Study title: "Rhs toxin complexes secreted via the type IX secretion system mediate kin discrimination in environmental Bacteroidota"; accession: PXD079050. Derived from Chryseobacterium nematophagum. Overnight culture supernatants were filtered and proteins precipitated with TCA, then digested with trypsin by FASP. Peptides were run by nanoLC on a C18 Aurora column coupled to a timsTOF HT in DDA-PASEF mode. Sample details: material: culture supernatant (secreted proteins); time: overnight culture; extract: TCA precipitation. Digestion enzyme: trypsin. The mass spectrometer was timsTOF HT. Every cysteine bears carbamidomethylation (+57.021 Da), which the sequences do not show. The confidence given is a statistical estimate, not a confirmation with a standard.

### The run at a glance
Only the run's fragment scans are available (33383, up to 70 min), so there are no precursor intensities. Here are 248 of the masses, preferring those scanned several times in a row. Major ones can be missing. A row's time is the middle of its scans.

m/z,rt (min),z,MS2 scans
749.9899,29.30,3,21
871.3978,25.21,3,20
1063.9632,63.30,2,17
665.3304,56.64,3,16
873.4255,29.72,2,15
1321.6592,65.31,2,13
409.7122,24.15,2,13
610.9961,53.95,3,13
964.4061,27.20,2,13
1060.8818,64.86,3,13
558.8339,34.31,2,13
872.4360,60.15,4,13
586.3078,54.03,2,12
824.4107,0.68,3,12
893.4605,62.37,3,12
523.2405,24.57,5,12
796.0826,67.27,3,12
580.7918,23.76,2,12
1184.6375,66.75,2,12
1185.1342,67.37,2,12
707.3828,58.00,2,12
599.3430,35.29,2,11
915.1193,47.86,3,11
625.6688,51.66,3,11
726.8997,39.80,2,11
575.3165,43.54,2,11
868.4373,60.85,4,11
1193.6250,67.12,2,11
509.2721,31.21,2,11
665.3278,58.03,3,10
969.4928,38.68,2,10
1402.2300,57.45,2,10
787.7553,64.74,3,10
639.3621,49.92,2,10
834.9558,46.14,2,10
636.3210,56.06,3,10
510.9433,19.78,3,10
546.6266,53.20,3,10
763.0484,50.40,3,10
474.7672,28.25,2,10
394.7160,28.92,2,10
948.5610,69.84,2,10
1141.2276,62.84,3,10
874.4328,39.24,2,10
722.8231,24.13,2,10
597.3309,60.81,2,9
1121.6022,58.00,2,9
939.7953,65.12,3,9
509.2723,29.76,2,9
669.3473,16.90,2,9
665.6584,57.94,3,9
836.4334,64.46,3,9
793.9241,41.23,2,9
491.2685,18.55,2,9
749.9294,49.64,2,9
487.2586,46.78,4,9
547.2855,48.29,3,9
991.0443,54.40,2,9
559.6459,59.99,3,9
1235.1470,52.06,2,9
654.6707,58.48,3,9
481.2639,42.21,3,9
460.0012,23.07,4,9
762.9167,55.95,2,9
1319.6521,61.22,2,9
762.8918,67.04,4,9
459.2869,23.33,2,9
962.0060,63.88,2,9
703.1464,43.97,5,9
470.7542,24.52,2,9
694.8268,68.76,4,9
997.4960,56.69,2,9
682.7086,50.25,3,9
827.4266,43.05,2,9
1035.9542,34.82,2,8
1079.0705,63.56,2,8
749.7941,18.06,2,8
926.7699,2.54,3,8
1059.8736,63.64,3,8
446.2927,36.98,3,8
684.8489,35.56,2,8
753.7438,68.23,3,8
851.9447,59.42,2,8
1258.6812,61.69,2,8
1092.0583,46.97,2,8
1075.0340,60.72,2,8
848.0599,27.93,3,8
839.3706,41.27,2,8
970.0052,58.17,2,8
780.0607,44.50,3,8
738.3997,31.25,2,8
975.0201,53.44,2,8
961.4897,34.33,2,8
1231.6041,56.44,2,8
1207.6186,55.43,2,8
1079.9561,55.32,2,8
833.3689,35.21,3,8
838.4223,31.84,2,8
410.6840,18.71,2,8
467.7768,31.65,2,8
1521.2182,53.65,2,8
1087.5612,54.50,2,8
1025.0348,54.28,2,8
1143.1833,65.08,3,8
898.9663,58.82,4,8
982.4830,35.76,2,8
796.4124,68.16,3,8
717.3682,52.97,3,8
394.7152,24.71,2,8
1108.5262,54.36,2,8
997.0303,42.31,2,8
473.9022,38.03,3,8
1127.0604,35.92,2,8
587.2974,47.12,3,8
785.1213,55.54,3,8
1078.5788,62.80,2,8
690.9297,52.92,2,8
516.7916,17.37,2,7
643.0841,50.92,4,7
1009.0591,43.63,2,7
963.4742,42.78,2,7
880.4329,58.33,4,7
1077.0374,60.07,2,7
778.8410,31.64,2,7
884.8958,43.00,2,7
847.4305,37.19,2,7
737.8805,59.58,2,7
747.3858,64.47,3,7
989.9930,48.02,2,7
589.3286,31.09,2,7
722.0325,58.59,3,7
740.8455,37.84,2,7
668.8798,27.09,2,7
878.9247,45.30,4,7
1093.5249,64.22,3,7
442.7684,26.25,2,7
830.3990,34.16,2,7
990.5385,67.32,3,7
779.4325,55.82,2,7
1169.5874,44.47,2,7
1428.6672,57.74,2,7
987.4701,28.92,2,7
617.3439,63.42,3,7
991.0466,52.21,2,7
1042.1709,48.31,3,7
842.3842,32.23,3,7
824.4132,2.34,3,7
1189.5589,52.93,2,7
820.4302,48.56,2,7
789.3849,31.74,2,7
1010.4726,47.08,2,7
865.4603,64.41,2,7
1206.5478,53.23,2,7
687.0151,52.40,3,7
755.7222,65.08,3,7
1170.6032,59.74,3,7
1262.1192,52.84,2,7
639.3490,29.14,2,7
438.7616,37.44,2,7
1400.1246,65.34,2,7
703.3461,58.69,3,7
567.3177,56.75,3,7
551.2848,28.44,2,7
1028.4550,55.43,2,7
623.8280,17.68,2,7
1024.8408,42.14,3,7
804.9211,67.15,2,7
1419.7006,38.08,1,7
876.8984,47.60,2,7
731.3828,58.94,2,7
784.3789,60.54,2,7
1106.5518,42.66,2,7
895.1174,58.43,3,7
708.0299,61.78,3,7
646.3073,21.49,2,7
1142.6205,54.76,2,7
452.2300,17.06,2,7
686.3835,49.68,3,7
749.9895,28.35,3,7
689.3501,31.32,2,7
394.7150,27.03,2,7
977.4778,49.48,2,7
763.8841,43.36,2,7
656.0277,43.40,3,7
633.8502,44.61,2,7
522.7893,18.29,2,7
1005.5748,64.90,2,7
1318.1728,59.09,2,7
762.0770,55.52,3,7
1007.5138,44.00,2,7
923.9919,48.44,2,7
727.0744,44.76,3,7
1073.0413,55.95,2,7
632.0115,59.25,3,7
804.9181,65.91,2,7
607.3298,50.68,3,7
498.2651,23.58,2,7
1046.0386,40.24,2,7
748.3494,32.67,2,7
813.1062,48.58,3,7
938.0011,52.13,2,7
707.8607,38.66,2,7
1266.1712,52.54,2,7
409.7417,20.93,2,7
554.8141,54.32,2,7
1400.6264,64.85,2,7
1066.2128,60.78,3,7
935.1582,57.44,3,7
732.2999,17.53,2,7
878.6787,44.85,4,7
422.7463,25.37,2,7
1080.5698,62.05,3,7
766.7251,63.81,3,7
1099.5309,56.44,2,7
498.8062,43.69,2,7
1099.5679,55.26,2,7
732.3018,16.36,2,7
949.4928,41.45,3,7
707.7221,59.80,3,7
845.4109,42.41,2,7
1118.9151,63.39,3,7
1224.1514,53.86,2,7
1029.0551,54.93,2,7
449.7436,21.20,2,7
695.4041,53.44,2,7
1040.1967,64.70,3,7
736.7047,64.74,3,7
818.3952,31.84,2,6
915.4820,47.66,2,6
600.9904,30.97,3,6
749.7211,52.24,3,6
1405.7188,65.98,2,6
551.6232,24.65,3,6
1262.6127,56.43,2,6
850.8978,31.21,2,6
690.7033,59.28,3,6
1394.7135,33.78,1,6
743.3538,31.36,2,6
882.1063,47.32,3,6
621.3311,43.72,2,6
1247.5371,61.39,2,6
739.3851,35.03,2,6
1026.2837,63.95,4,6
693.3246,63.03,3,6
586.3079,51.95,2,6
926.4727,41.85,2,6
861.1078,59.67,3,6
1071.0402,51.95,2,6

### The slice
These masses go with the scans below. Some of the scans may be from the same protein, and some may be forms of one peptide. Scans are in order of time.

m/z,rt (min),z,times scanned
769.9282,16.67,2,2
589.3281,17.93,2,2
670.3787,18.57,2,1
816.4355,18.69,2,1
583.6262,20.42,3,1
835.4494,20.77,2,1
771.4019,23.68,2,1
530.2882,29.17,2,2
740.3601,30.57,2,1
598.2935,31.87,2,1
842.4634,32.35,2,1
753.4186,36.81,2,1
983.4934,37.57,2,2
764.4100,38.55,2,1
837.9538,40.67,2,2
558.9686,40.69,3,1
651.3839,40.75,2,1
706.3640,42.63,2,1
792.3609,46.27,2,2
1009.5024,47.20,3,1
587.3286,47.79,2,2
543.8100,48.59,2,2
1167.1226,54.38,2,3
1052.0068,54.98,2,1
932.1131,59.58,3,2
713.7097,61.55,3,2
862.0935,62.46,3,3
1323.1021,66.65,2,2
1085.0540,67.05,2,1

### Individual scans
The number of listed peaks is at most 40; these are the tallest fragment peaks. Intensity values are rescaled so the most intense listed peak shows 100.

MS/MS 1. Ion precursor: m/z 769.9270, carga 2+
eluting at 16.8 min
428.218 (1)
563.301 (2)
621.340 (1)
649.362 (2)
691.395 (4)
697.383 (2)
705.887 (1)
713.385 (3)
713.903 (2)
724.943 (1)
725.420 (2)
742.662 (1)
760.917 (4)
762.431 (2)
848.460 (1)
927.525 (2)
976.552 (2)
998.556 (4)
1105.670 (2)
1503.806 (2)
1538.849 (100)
Annotated peaks: 1538.849: p | 760.917: p-H2O²⁺ | 998.556: y8 | 691.395: y5 | 713.385: y12²⁺ | 927.525: y7 | 563.301: y4 | 976.552: b9 | 649.362: y11²⁺ | 848.460: b8 | 428.218: b4
What it could be:
1. LQGEIAHVKKQCK (confidence 99%)
Protein: Keratin, type II cytoskeletal 2 epidermal (KRT2, P35908, Homo sapiens) (or a close relative), a common contaminant

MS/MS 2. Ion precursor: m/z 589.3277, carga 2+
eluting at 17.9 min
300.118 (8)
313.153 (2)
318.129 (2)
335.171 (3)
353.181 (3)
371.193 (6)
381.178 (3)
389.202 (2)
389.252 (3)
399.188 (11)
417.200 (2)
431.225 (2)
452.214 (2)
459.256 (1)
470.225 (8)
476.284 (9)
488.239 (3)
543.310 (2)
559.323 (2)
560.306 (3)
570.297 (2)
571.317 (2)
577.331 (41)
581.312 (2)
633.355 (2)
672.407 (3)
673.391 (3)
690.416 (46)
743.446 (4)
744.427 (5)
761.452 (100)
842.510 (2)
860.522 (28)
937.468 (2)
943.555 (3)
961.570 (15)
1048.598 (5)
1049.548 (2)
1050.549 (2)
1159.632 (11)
Annotated peaks: 761.452: y7 | 690.416: y6 | 577.331: y5 | 860.522: y8 | 961.570: y9 | 399.188: b4-H2O | 476.284: y4 | 300.118: b3-H2O | 470.225: b5-H2O | 1048.598: y10 | 744.427: y7-NH3 | 743.446: y7-H2O | 488.239: b5 | 560.306: y5-NH3 | 943.555: y9-H2O | 672.407: y6-H2O | 389.252: y3 | 673.391: y6-NH3 | 318.129: b3 | 559.323: y5-H2O | 389.202: a4 | 417.200: b4 | 842.510: y8-H2O | 431.225: internal TSNK | 459.256: y4-NH3
What it could be:
1. ESTVAITSNKK (confidence 99%)
Protein: Uncharacterized protein (D1632_04070, A0A3M7LF25)

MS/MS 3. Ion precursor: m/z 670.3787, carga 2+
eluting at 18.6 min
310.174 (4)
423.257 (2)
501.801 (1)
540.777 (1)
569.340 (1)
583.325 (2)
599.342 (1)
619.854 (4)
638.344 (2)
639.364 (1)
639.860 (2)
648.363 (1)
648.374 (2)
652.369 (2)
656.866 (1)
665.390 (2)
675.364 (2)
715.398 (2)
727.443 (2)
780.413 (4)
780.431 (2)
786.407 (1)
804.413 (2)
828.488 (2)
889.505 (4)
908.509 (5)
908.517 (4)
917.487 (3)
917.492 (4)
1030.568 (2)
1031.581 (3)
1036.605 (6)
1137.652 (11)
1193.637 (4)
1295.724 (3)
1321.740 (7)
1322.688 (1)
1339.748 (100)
Annotated peaks: 1339.748: p | 1137.652: y9 | 1036.605: y8 | 908.509: y7 | 619.854: y10²⁺ | 310.174: y2 | 1193.637: b10 | 917.492: b8 | 780.413: y6 | 1030.568: b9 | 804.413: b7 | 675.364: b6 | 665.390: y5 | 423.257: y3 | 786.407: b7-H2O | 648.363: y5-NH3 | 569.340: y9²⁺
What it could be:
1. TTTKKDEIIYK (confidence 99%)
Protein: Uncharacterized protein (D1632_04070, A0A3M7LF25)

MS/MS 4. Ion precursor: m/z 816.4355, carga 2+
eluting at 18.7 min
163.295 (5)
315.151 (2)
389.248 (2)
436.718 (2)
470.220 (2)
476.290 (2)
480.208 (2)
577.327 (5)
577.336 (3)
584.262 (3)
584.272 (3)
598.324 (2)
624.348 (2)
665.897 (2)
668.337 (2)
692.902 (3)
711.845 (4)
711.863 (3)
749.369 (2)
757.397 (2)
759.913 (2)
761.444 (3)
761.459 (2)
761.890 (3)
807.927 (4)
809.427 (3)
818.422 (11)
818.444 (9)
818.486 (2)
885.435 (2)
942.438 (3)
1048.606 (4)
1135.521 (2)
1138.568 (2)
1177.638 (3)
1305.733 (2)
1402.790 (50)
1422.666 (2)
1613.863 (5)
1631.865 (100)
Against scan 2, this peptide measures about 454.22 Da heavier. Shared peaks include that scan's y3, y4, y5, y7 and y10. Shifted by that mass: that scan's b5 to 942.438 (b9 here).
Annotated peaks: 1631.865: p | 1402.790: y13 | 577.327: y5 | 1048.606: y10 | 807.927: p-NH3²⁺ | 1177.638: y11 | 692.902: y13-H2O²⁺ | 584.272: b5 | 942.438: b9 | 761.459: y7 | 1305.733: y12 | 389.248: y3 | 470.220: internal DPKE | 1138.568: b11-H2O | 476.290: y4
What it could be:
1. NDPKESTVAITSNKK (confidence 99%)
Protein: Uncharacterized protein (D1632_04070, A0A3M7LF25)

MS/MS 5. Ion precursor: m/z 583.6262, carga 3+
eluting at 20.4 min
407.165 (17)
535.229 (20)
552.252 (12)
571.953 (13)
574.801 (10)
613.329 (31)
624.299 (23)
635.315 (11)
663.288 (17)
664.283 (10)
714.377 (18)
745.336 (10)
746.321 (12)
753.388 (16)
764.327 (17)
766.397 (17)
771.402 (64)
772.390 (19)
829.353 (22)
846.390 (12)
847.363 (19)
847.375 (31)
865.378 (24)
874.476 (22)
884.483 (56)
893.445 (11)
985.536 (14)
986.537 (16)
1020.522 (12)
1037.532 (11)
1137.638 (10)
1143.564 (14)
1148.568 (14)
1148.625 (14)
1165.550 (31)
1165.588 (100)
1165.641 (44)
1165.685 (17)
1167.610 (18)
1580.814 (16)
Annotated peaks: none
What it could be: not identified

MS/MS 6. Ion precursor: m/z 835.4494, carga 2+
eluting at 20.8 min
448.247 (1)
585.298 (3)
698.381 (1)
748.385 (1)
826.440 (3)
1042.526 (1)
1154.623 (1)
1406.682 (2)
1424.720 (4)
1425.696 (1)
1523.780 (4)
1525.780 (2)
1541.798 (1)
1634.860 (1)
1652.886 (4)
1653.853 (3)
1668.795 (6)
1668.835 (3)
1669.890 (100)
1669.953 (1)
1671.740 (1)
Annotated peaks: 1669.890: p | 1523.780: b14 | 1424.720: b13 | 826.440: y7 | 585.298: y5 | 1406.682: b13-H2O | 1541.798: y14 | 1154.623: y10 | 698.381: y6 | 448.247: y4
What it could be:
1. KQTGTISQQLHSDVK (confidence 90%)
Protein: Lipoprotein (D1632_13195, A0A3M7L8L6)

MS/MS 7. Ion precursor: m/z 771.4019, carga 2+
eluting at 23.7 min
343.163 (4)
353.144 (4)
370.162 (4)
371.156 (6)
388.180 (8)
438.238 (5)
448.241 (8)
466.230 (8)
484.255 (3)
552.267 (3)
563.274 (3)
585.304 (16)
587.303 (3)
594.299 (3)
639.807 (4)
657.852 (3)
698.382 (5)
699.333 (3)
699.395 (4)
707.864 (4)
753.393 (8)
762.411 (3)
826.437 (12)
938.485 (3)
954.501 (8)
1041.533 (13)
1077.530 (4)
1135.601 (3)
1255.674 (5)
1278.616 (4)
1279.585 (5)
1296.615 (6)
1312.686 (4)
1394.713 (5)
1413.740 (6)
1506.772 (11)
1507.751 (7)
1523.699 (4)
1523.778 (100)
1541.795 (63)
Against scan 6, this peptide measures about 128.10 Da lighter. Shared peaks include scan 6's y4, y5, y6 and y7. Moved by the same mass: scan 6's b13 to 1296.615 (b12 here).
Annotated peaks: 1541.795: p | 585.304: y5 | 1041.533: y9 | 826.437: y7 | 954.501: y8 | 448.241: y4 | 388.180: b4 | 1296.615: b12 | 371.156: b4-NH3 | 1413.740: y13 | 1279.585: b12-NH3 | 698.382: y6 | 1255.674: y11 | 1077.530: b10-NH3 | 1312.686: y12 | 1278.616: b12-H2O | 639.807: b12-H2O²⁺ | 699.333: b7-NH3
What it could be:
1. QTGTISQQLHSDVK (confidence 99%)
Protein: Lipoprotein (D1632_13195, A0A3M7L8L6)

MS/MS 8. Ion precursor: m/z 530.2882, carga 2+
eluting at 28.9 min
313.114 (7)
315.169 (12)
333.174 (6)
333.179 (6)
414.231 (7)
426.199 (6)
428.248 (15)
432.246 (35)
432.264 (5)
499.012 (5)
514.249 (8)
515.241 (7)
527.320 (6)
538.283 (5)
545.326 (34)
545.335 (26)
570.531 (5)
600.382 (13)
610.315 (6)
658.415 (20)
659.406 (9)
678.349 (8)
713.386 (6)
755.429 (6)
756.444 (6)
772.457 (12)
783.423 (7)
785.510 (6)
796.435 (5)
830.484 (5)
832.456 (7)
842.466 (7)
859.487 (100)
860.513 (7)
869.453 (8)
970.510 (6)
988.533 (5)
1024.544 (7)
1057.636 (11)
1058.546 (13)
Annotated peaks: 859.487: y8 | 432.246: y4 | 545.326: y5 | 658.415: y6 | 428.248: internal SNLL | 772.457: y7 | 315.169: y3-H2O | 414.231: y4-H2O | 842.466: y8-NH3 | 515.241: b5 | 333.179: y3 | 610.315: b6-H2O | 527.320: y5-H2O | 755.429: y7-NH3 | 970.510: y9-H2O | 988.533: y9
What it could be:
1. AESNLLVDAK (confidence 99%)
Protein: Lipoprotein (D1632_13195, A0A3M7L8L6)

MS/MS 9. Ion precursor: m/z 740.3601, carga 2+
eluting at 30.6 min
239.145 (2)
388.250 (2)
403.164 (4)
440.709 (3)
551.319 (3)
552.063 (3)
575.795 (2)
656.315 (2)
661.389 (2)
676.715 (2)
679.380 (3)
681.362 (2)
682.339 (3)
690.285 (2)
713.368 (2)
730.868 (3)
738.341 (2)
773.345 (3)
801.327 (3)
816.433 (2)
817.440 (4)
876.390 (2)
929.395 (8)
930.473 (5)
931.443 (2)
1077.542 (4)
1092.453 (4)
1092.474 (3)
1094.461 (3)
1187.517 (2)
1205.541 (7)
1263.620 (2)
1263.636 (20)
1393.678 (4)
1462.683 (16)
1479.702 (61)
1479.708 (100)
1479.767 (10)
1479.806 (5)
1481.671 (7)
Annotated peaks: 1479.702: p | 929.395: b7 | 1205.541: b9 | 930.473: y7 | 1092.453: b8 | 1077.542: y8 | 403.164: b3 | 679.380: y5 | 801.327: b6 | 551.319: y4 | 388.250: y3 | 1187.517: b9-H2O | 1263.620: y9 | 816.433: y6
What it could be:
1. SEWFNHQYIQK (confidence 99%)
Protein: Glutamate--tRNA ligase (gltX, A0A3M7L6E8)

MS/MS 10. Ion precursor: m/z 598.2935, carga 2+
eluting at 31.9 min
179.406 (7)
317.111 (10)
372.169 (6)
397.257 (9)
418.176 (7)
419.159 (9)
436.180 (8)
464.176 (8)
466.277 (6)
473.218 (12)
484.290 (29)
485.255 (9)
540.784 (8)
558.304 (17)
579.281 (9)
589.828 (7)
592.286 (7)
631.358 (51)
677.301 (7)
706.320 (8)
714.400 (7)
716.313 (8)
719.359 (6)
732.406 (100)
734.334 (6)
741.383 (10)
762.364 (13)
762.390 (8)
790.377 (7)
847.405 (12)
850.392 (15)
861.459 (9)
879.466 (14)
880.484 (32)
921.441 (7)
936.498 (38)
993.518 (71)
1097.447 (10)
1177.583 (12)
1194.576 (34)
Annotated peaks: 732.406: y6 | 993.518: y9 | 631.358: y5 | 936.498: y8 | 484.290: y4 | 879.466: y7 | 473.218: internal TFSH | 317.111: b4 | 397.257: y3 | 485.255: internal FSHI | 861.459: y7-H2O | 464.176: b5 | 540.784: y10²⁺ | 714.400: y6-H2O | 372.169: internal FSH | 466.277: y4-H2O
What it could be:
1. DSGGFTFSHIK (confidence 99%)
Protein: Lipoprotein (D1632_13195, A0A3M7L8L6)

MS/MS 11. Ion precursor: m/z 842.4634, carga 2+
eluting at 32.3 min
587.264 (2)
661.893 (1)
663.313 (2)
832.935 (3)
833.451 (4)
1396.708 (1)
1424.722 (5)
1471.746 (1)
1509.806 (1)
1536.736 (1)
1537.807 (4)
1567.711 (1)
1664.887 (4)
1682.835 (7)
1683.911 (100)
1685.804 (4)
Annotated peaks: 1683.911: p | 1424.722: b11 | 1537.807: b12 | 833.451: p-H2O²⁺ | 663.313: b5 | 1509.806: y12-H2O
What it could be:
1. RDIYDKYTQQILK (confidence 90%)
Protein: Glutamate--tRNA ligase (gltX, A0A3M7L6E8)

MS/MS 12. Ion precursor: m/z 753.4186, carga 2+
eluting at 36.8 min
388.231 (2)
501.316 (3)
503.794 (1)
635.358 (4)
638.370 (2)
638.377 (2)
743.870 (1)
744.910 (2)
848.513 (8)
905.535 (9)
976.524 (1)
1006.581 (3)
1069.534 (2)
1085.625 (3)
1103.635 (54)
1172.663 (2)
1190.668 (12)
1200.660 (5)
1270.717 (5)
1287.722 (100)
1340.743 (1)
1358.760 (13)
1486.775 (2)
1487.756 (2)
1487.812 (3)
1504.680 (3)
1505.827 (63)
Annotated peaks: 1287.722: y13 | 1505.827: p | 1103.635: y11 | 1358.760: y14 | 1190.668: y12 | 905.535: y9 | 848.513: y8 | 635.358: y13-H2O²⁺ | 1006.581: y10 | 1085.625: y11-H2O | 501.316: y5 | 744.910: p-NH3²⁺ | 638.370: y6 | 388.231: y4 | 1172.663: y12-H2O | 503.794: y10²⁺ | 1340.743: y14-H2O
What it could be:
1. FAPSPTGPLHLGGVR (confidence 99%)
Protein: Glutamate--tRNA ligase (gltX, A0A3M7L6E8)

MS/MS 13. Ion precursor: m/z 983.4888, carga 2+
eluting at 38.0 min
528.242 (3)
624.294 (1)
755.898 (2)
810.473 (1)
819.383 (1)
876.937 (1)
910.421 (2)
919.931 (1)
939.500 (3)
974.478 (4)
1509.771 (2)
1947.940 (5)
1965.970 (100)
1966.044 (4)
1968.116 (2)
Annotated peaks: 1965.970: p | 974.478: p-H2O²⁺ | 528.242: b5 | 939.500: y8 | 1509.771: y14 | 910.421: b17²⁺ | 810.473: y7 | 624.294: b6-NH3 | 876.937: y16²⁺
What it could be:
1. NVQDAIADAEQ(+0.98)RGEHALK (confidence 85%)
Protein: Keratin, type II cytoskeletal 2 epidermal (KRT2, P35908, Homo sapiens) (or a close relative), a common contaminant

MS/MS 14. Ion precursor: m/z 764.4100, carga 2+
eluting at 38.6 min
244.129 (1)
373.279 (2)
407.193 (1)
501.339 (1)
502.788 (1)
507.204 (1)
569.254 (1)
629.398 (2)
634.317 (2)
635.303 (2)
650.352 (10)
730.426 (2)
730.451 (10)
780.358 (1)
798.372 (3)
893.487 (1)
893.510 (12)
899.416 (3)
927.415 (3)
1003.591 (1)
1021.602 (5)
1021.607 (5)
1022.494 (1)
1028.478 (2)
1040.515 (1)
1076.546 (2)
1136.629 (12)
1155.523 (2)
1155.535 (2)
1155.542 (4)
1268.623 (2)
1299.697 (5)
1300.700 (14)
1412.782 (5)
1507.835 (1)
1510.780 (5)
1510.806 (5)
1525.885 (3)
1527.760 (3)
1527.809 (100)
Annotated peaks: 1527.809: p | 893.510: y7 | 1136.629: y9 | 650.352: y10²⁺ | 730.451: y6 | 1412.782: y11 | 1299.697: y10 | 1021.602: y8 | 798.372: b6 | 899.416: b7 | 635.303: b5 | 629.398: y5 | 1268.623: b10 | 1155.535: b9 | 373.279: y3 | 507.204: b4 | 407.193: internal YDK | 569.254: b9-H2O²⁺ | 501.339: y4 | 502.788: y8-NH3²⁺ | 1003.591: y8-H2O | 780.358: b6-H2O
What it could be:
1. DIYDKYTQQILK (confidence 99%)
Protein: Glutamate--tRNA ligase (gltX, A0A3M7L6E8)

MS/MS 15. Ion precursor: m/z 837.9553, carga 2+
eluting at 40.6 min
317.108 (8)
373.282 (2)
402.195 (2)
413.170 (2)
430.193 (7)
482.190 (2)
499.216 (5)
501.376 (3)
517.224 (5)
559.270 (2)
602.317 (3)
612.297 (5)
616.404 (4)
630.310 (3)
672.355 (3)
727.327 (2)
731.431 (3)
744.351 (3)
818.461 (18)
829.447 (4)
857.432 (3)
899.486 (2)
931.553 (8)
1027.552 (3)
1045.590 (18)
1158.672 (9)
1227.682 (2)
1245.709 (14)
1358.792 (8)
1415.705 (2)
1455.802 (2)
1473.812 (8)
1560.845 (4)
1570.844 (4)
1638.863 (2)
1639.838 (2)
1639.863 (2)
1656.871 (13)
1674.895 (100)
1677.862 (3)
Annotated peaks: 1674.895: p | 1045.590: y9 | 818.461: y7 | 1245.709: y11 | 1158.672: y10 | 1473.812: y13 | 317.108: b3 | 931.553: y8 | 1358.792: y12 | 430.193: b4 | 499.216: b5-H2O | 517.224: b5 | 612.297: b6-H2O | 616.404: y5 | 1560.845: y14 | 829.447: p-NH3²⁺ | 731.431: y6 | 744.351: b7 | 857.432: b8 | 602.317: a6 | 501.376: y4 | 630.310: b6 | 413.170: b4-NH3 | 1415.705: b13 | 1227.682: y11-H2O | 373.282: y3 | 1455.802: y13-H2O | 727.327: b7-NH3
What it could be:
1. NSDLSLNISDDKLLK (confidence 99%)
Protein: Glutamate--tRNA ligase (gltX, A0A3M7L6E8)

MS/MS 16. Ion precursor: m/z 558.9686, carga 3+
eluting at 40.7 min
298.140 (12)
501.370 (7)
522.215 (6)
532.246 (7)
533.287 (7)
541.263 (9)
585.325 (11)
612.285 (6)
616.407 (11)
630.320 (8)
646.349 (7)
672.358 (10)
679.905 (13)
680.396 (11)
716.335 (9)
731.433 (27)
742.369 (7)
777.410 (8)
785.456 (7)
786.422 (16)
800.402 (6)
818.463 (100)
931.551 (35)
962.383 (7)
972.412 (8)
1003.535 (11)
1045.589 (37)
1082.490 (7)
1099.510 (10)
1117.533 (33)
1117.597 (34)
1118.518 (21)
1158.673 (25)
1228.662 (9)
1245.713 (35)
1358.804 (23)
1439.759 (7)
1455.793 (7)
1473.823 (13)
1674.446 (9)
The same neutral mass as scan 15, in a different charge state and at about the same time. The peaks in common include scan 15's y6, y7, y8, y9, y10, y11, y12 and y13.
Annotated peaks: 818.463: y7 | 1045.589: y9 | 1245.713: y11 | 931.551: y8 | 731.433: y6 | 1158.673: y10 | 1358.804: y12 | 1473.823: y13 | 679.905: y12²⁺ | 616.407: y5 | 1228.662: y11-NH3 | 630.320: b6 | 501.370: y4 | 1455.793: y13-H2O
What it could be:
1. NSDLSLNISDDKLLK (confidence 99%)
Protein: Glutamate--tRNA ligase (gltX, A0A3M7L6E8)

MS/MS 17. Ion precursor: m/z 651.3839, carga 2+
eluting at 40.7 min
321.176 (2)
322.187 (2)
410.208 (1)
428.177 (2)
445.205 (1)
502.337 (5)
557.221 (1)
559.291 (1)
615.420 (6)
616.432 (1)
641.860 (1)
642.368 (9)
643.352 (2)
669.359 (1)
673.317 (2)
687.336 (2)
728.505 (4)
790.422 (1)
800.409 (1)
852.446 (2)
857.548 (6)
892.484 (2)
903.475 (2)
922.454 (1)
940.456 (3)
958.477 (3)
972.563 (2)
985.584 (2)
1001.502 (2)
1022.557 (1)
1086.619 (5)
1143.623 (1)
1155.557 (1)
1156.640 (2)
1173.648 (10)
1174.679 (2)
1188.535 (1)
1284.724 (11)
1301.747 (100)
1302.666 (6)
Annotated peaks: 1301.747: p | 1173.648: y10 | 642.368: p-H2O²⁺ | 857.548: y7 | 615.420: y5 | 1086.619: y9 | 502.337: y4 | 728.505: y6 | 687.336: b6 | 428.177: b4-NH3 | 800.409: b7 | 445.205: b4 | 557.221: b5-NH3
What it could be:
1. KSNDELLTILR (confidence 90%)
Protein: Glutamate--tRNA ligase (gltX, A0A3M7L6E8)

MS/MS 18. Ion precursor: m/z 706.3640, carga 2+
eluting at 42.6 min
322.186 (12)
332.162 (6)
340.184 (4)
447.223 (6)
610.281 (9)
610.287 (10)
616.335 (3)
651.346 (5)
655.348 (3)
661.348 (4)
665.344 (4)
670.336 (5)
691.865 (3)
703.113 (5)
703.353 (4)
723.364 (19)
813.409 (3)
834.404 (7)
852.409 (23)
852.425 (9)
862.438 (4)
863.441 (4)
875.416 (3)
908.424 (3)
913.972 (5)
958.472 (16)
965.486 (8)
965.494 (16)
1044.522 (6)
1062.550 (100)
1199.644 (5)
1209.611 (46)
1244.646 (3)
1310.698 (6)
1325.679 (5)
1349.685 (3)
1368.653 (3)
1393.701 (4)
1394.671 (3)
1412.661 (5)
Annotated peaks: 1062.550: y9 | 1209.611: y10 | 852.409: y7 | 723.364: y6 | 965.494: b8 | 610.281: y5 | 834.404: y7-H2O | 447.223: b4 | 332.162: b3-H2O | 340.184: internal PIE | 616.335: internal PIEIY
What it could be:
1. TTFPIEIYENGK (confidence 99%)
Protein: Glutamate--tRNA ligase (gltX, A0A3M7L6E8)

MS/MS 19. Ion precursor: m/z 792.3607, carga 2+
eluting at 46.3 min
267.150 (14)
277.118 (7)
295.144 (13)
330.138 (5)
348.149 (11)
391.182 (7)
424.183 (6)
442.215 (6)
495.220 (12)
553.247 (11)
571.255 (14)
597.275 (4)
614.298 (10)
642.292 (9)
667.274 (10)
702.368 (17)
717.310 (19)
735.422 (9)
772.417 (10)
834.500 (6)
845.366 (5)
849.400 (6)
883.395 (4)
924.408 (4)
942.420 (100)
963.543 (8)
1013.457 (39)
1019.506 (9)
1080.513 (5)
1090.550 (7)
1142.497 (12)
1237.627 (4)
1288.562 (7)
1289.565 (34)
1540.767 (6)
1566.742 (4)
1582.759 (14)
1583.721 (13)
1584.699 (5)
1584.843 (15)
Annotated peaks: 942.420: y7 | 1013.457: y8 | 1289.565: y10 | 717.310: y5 | 267.150: a2 | 571.255: b4 | 295.144: b2 | 495.220: internal FFEA | 1142.497: y9 | 553.247: b4-H2O | 667.274: internal PQYYD | 614.298: a5 | 642.292: b5 | 391.182: y3 | 277.118: internal FE | 849.400: b7-H2O | 442.215: b3 | 424.183: internal FFE | 845.366: y6 | 924.408: y7-H2O
What it could be:
1. FFFEAPQYYDEK (confidence 99%)
Protein: Glutamate--tRNA ligase (gltX, A0A3M7L6E8)

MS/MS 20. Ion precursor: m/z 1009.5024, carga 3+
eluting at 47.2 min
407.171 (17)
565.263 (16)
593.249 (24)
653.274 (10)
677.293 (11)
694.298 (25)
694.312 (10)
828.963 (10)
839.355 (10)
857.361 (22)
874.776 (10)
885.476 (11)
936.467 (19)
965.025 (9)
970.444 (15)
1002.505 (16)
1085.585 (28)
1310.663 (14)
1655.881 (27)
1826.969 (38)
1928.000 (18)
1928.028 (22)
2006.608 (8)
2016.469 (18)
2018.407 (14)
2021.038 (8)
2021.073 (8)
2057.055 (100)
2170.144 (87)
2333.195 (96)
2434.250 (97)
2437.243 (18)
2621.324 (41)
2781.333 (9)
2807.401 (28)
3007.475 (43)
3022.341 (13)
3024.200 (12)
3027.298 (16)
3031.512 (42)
Annotated peaks: 2057.055: y19 | 2434.250: y22 | 2333.195: y21 | 2170.144: y20 | 1826.969: y17 | 1085.585: y20²⁺ | 1655.881: y15 | 694.298: b5 | 593.249: b4 | 857.361: b6 | 1928.000: y18 | 407.171: b3 | 970.444: b7 | 1310.663: y23²⁺ | 885.476: y16²⁺ | 839.355: b6-H2O | 2781.333: b24
What it could be:
1. YGWWTYIETGNPTIRPVASSEKDEVK (confidence 90%)
Protein: Lipoprotein (D1632_13195, A0A3M7L8L6)

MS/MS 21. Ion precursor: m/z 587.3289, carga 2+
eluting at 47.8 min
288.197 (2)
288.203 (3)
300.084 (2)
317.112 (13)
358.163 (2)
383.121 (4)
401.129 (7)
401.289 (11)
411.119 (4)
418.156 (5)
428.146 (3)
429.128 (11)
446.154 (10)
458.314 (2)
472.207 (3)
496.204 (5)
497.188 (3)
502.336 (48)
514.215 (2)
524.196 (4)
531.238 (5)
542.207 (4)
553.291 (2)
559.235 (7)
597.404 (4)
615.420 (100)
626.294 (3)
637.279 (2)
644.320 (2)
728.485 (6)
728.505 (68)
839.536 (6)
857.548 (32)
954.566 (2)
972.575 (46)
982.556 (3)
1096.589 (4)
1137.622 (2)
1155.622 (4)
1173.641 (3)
Relative to scan 17, this peptide measures about 128.11 Da lighter. The peaks in common include that scan's y4, y5, y6 and y7. Moved by the same mass: that scan's b6 to 559.235 (b5 here).
Annotated peaks: 615.420: y5 | 728.505: y6 | 502.336: y4 | 972.575: y8 | 857.548: y7 | 317.112: b3 | 401.289: y3 | 429.128: b4-NH3 | 446.154: b4 | 559.235: b5 | 839.536: y7-H2O | 418.156: a4 | 542.207: b5-NH3 | 597.404: y5-H2O | 472.207: internal NDEL | 288.203: y2 | 428.146: b4-H2O | 954.566: y8-H2O | 300.084: b3-NH3 | 358.163: internal DEL
What it could be:
1. SNDELLTILR (confidence 99%)
Protein: Glutamate--tRNA ligase (gltX, A0A3M7L6E8)

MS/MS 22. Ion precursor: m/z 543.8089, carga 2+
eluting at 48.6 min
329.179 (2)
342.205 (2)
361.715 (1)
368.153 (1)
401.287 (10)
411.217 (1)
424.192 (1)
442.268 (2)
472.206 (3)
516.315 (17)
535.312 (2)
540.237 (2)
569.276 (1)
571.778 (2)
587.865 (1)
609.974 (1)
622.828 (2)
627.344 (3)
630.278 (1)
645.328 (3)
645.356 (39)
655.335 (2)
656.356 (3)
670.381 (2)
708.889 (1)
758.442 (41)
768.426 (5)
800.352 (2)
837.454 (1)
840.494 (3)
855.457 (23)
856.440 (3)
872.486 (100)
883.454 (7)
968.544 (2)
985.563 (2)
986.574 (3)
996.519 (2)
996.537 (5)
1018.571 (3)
Annotated peaks: 872.486: y7 | 758.442: y6 | 645.356: y5 | 855.457: y7-NH3 | 516.315: y4 | 401.287: y3 | 627.344: y5-H2O | 472.206: internal NLED | 342.205: internal DII | 329.179: b3 | 442.268: b4 | 968.544: y8-NH3 | 985.563: y8
What it could be:
1. TLNLEDIIR (confidence 99%)
Protein: Glutamate--tRNA ligase (gltX, A0A3M7L6E8)

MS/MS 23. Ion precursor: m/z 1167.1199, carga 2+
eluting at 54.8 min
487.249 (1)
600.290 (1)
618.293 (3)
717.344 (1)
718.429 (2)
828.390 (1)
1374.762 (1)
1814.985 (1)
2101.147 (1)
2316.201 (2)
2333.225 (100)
Annotated peaks: 2333.225: p | 618.293: b6 | 718.429: y6 | 1374.762: y12 | 600.290: b6-H2O | 828.390: b8-H2O | 2101.147: y19 | 1814.985: y16
What it could be:
1. MTSAQVVELGLNDEKIMSLVR (confidence 90%)
Protein: Lipoprotein (D1632_13195, A0A3M7L8L6)

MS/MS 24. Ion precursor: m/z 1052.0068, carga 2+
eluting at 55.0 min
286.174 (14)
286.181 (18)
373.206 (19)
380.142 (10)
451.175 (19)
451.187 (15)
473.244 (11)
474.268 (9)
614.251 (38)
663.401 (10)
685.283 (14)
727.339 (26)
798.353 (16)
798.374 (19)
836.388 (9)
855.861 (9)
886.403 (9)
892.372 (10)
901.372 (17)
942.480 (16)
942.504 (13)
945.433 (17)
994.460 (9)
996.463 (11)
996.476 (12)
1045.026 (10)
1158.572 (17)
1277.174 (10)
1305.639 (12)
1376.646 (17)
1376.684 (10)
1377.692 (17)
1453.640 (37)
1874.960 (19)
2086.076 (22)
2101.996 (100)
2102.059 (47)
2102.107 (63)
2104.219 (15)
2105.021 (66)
Annotated peaks: 614.251: b5 | 727.339: b6 | 798.374: b7 | 945.433: b8 | 1158.572: y10 | 1377.692: y12 iso1 | 942.480: y8 | 451.187: b4 | 1305.639: y11 | 1376.684: y12 | 380.142: b3 | 474.268: y4
What it could be:
1. TDYAYIAFDTPEELDAIR (confidence 90%)
Protein: Glutamate--tRNA ligase (gltX, A0A3M7L6E8)

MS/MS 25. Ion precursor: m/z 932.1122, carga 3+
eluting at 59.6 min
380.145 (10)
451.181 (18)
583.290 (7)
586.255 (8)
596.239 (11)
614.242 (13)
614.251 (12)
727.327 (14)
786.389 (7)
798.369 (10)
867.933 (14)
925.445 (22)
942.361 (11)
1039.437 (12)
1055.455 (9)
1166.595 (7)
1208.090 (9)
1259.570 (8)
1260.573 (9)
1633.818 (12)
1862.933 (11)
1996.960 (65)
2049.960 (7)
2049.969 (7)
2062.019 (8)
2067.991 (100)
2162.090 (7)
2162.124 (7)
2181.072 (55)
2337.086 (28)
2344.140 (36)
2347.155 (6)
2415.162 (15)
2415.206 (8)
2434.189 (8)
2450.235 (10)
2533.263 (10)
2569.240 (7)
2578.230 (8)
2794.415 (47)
Compared with scan 24, the neutral mass is about 691.32 Da heavier. The peaks in common include scan 24's b3, b4, b5, b6 and b7. Moved by the same mass: scan 24's y8 to 1633.818 (y14 here), y11 to 1996.960 (y17 here), y12 to 2067.991 (y18 here).
Annotated peaks: 2067.991: y18 | 1996.960: y17 | 2181.072: y19 | 2344.140: y20 | 925.445: y16²⁺ | 451.181: b4 | 2415.162: y21 | 867.933: y15²⁺ | 727.327: b6 | 614.242: b5 | 1633.818: y14 | 596.239: b5-H2O | 380.145: b3 | 798.369: b7 | 1208.090: y21²⁺ | 2578.230: y22 | 586.255: a5 | 2049.969: y18-H2O | 583.290: y10²⁺
What it could be:
1. TDYAYIAFDTPEELDAIRSEFEAK (confidence 90%)
Protein: Glutamate--tRNA ligase (gltX, A0A3M7L6E8)

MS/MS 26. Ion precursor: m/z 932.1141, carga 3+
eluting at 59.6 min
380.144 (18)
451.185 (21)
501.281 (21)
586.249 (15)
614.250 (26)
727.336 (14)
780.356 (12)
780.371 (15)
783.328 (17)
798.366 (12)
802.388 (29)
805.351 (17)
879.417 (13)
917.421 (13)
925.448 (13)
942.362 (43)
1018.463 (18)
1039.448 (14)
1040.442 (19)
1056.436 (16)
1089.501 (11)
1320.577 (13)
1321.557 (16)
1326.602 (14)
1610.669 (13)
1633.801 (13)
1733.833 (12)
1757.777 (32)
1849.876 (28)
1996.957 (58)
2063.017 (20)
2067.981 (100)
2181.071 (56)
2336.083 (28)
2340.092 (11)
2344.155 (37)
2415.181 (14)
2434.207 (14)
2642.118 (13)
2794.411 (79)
The same precursor as scan 25 and at about the same time. Shared peaks include that scan's b7, y14, y16²⁺, y17, y18, y19, y20 and y21.
Annotated peaks: 2067.981: y18 | 1996.957: y17 | 2181.071: y19 | 2344.155: y20 | 1849.876: y16 | 614.250: b5 | 451.185: b4 | 380.144: b3 | 586.249: a5 | 2415.181: y21 | 727.336: b6 | 1633.801: y14 | 925.448: y16²⁺ | 798.366: b7 | 780.356: b7-H2O
What it could be:
1. TDYAYIAFDTPEELDAIRSEFEAK (confidence 90%)
Protein: Glutamate--tRNA ligase (gltX, A0A3M7L6E8)
Likely co-fragmented peptide: NMVTGAAQMDGAILVCAATDGPM(+15.99)PQTR, charge 3, m/z 931.43; its peaks: 501.281: y4 | 802.388: y7 | 917.421: y8 | 1018.463: y9 | 1089.501: y10 | 1320.577: y12

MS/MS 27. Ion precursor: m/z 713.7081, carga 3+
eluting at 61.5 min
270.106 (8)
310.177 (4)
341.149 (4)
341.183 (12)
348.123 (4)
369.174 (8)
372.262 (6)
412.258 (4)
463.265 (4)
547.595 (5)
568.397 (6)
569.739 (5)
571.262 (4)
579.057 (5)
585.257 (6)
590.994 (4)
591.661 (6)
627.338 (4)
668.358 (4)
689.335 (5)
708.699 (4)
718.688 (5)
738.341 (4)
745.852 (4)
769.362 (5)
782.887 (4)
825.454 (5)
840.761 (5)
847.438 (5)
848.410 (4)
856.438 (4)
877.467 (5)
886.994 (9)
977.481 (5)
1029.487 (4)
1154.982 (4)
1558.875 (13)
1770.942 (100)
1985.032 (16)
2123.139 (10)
Annotated peaks: 1770.942: y15 | 1985.032: y17 | 1558.875: y13 | 270.106: b3 | 369.174: b4 | 977.481: y8 | 877.467: y15-NH3²⁺
What it could be:
1. GPDVPDILEILEKEESISR (confidence 90%)
Protein: Glutamate--tRNA ligase (gltX, A0A3M7L6E8)

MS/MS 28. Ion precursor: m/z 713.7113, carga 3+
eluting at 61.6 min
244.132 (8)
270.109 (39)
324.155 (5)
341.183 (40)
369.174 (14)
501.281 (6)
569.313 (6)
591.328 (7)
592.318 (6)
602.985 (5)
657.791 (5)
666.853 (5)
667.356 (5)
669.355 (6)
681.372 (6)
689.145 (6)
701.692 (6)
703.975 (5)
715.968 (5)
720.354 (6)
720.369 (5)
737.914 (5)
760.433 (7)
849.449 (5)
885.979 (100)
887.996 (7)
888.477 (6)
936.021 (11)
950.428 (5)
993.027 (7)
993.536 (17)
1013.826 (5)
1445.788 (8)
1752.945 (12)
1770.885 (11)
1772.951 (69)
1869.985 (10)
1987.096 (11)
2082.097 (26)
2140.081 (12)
Annotated peaks: 885.979: y15²⁺ | 341.183: a4 | 270.109: b3 | 2082.097: y18 | 369.174: b4 | 1752.945: y15-H2O | 1445.788: y12 | 993.027: y17²⁺ | 720.354: y6 | 667.356: y11²⁺ iso1 | 666.853: y11²⁺
What it could be:
1. GPDVPDILEILEKEESISR (confidence 90%)
Protein: Glutamate--tRNA ligase (gltX, A0A3M7L6E8)

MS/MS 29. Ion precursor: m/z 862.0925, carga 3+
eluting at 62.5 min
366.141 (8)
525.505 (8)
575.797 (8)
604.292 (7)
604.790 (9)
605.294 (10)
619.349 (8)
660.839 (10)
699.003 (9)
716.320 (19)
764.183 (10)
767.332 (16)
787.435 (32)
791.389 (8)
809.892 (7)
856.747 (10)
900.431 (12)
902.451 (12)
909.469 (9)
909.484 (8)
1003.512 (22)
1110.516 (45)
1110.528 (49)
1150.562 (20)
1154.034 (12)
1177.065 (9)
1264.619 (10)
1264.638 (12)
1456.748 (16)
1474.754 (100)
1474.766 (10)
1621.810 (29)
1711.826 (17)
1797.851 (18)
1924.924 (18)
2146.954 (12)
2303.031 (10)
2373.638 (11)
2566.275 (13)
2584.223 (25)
Annotated peaks: 1474.754: y14 | 1110.528: b10 | 787.435: y8 | 1621.810: y15 | 1003.512: y10 | 1150.562: y11 | 1797.851: b16 | 767.332: b7 | 1456.748: y14-H2O | 902.451: y9 | 605.294: b11²⁺ iso2 | 660.839: b12²⁺ | 1264.619: y12 | 909.469: y17²⁺ | 604.790: b11²⁺ iso1 | 791.389: b14²⁺ | 575.797: y11²⁺ | 619.349: y6 | 604.292: b11²⁺
What it could be:
1. DGDKFGFPVFPLNFTDPATGNISK (confidence 90%)
Protein: Glutamate--tRNA ligase (gltX, A0A3M7L6E8)

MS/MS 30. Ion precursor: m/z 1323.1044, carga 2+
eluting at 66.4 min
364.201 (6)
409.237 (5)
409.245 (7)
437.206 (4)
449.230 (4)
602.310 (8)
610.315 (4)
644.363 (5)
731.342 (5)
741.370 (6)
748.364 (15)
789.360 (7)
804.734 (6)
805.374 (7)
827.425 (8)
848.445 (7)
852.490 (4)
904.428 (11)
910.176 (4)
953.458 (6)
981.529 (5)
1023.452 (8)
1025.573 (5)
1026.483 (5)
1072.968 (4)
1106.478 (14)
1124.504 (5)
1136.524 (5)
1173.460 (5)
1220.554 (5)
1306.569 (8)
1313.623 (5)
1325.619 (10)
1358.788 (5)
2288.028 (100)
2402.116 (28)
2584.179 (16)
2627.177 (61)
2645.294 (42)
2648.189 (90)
Annotated peaks: 2288.028: y19 | 748.364: b6 | 1106.478: y9 | 904.428: y7 | 409.245: y3 | 805.374: b7 | 741.370: y6 | 731.342: b6-NH3 | 610.315: y5 | 437.206: b4-NH3
What it could be:
1. QDIPFFGFTDEQISDYMSNVYK as its M+1 isotope (confidence 90%)
Protein: Bacteriocin (D1632_08650, A0A3M7LAB0)

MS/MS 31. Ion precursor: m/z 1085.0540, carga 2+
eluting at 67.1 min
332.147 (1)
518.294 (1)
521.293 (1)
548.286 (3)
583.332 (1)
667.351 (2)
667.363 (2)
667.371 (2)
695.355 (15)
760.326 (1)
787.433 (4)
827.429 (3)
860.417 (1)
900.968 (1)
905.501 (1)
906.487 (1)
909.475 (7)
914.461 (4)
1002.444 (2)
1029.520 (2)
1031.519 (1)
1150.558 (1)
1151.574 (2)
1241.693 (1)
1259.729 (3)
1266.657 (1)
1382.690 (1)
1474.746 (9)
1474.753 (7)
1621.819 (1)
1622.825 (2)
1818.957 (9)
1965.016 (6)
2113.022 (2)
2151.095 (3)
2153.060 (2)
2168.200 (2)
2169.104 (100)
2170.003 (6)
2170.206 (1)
Relative to scan 29, the neutral mass is about 415.16 Da lighter. Recurring here: that scan's y8, y11, y14, y15 and y17²⁺. Shifted by that mass: scan 29's b10 to 695.355 (b6 here), b16 to 1382.690 (b12 here).
Annotated peaks: 2169.104: p | 695.355: b6 | 1474.753: y14 | 909.475: y17²⁺ | 1965.016: y18 | 787.433: y8 | 548.286: b5 | 667.363: a6 | 1382.690: b12 | 905.501: b8 | 1150.558: y11 | 518.294: y5 | 1621.819: y15 | 900.968: y17-NH3²⁺
What it could be:
1. FGFPVFPLNFTDPATGNISK (confidence 90%)
Protein: Glutamate--tRNA ligase (gltX, A0A3M7L6E8)

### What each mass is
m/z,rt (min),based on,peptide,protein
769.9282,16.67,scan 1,LQGEIAHVKKQCK,"KRT2 of Homo sapiens (or a close relative), a contaminant"
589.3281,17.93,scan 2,ESTVAITSNKK,Uncharacterized protein (A0A3M7LF25)
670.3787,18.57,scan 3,TTTKKDEIIYK,Uncharacterized protein (A0A3M7LF25)
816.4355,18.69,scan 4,NDPKESTVAITSNKK,Uncharacterized protein (A0A3M7LF25)
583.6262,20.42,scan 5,unknown,-
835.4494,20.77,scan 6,KQTGTISQQLHSDVK,Lipoprotein (A0A3M7L8L6)
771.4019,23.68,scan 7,QTGTISQQLHSDVK,Lipoprotein (A0A3M7L8L6)
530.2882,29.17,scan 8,AESNLLVDAK,Lipoprotein (A0A3M7L8L6)
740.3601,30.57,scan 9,SEWFNHQYIQK,gltX
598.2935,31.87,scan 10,DSGGFTFSHIK,Lipoprotein (A0A3M7L8L6)
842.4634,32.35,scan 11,RDIYDKYTQQILK,gltX
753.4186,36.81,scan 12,FAPSPTGPLHLGGVR,gltX
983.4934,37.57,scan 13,NVQDAIADAEQ(+0.98)RGEHALK,"KRT2 of Homo sapiens (or a close relative), a contaminant"
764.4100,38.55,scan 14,DIYDKYTQQILK,gltX
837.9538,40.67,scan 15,NSDLSLNISDDKLLK,gltX
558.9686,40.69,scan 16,NSDLSLNISDDKLLK,gltX
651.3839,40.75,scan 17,KSNDELLTILR,gltX
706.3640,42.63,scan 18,TTFPIEIYENGK,gltX
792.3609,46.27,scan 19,FFFEAPQYYDEK,gltX
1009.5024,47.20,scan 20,YGWWTYIETGNPTIRPVASSEKDEVK,Lipoprotein (A0A3M7L8L6)
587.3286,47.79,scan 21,SNDELLTILR,gltX
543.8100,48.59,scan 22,TLNLEDIIR,gltX
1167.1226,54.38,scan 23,MTSAQVVELGLNDEKIMSLVR,Lipoprotein (A0A3M7L8L6)
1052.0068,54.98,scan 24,TDYAYIAFDTPEELDAIR,gltX
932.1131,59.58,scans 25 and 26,TDYAYIAFDTPEELDAIRSEFEAK,gltX
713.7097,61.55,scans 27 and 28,GPDVPDILEILEKEESISR,gltX
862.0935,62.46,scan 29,DGDKFGFPVFPLNFTDPATGNISK,gltX
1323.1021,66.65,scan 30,QDIPFFGFTDEQISDYMSNVYK as its M+1 isotope,Bacteriocin (A0A3M7LAB0)
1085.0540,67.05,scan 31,FGFPVFPLNFTDPATGNISK,gltX

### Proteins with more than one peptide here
- Scans 1 and 13: 2 peptides of Keratin, type II cytoskeletal 2 epidermal (KRT2, P35908, Homo sapiens), a common contaminant. These scans cover residues 406-436 of its 639 residues.
- Scans 2, 3 and 4: 3 peptides of Uncharacterized protein (D1632_04070, A0A3M7LF25). These scans cover residues 81-95 and 102-112 of its 141 residues.
- Scans 6, 7, 8, 10, 20 and 23: 6 peptides of Lipoprotein (D1632_13195, A0A3M7L8L6). These scans cover residues 38-47, 74-84, 87-107, 139-164 and 307-321 of its 344 residues.
- Scans 9, 11, 12, 14, 15, 16, 17, 18, 19, 21, 22, 24, 25, 26, 27, 28, 29 and 31: 15 peptides of Glutamate--tRNA ligase (gltX, A0A3M7L6E8). These scans cover residues 8-22, 88-124, 170-178, 337-360, 416-452, 461-484 and 547-565 of its 578 residues.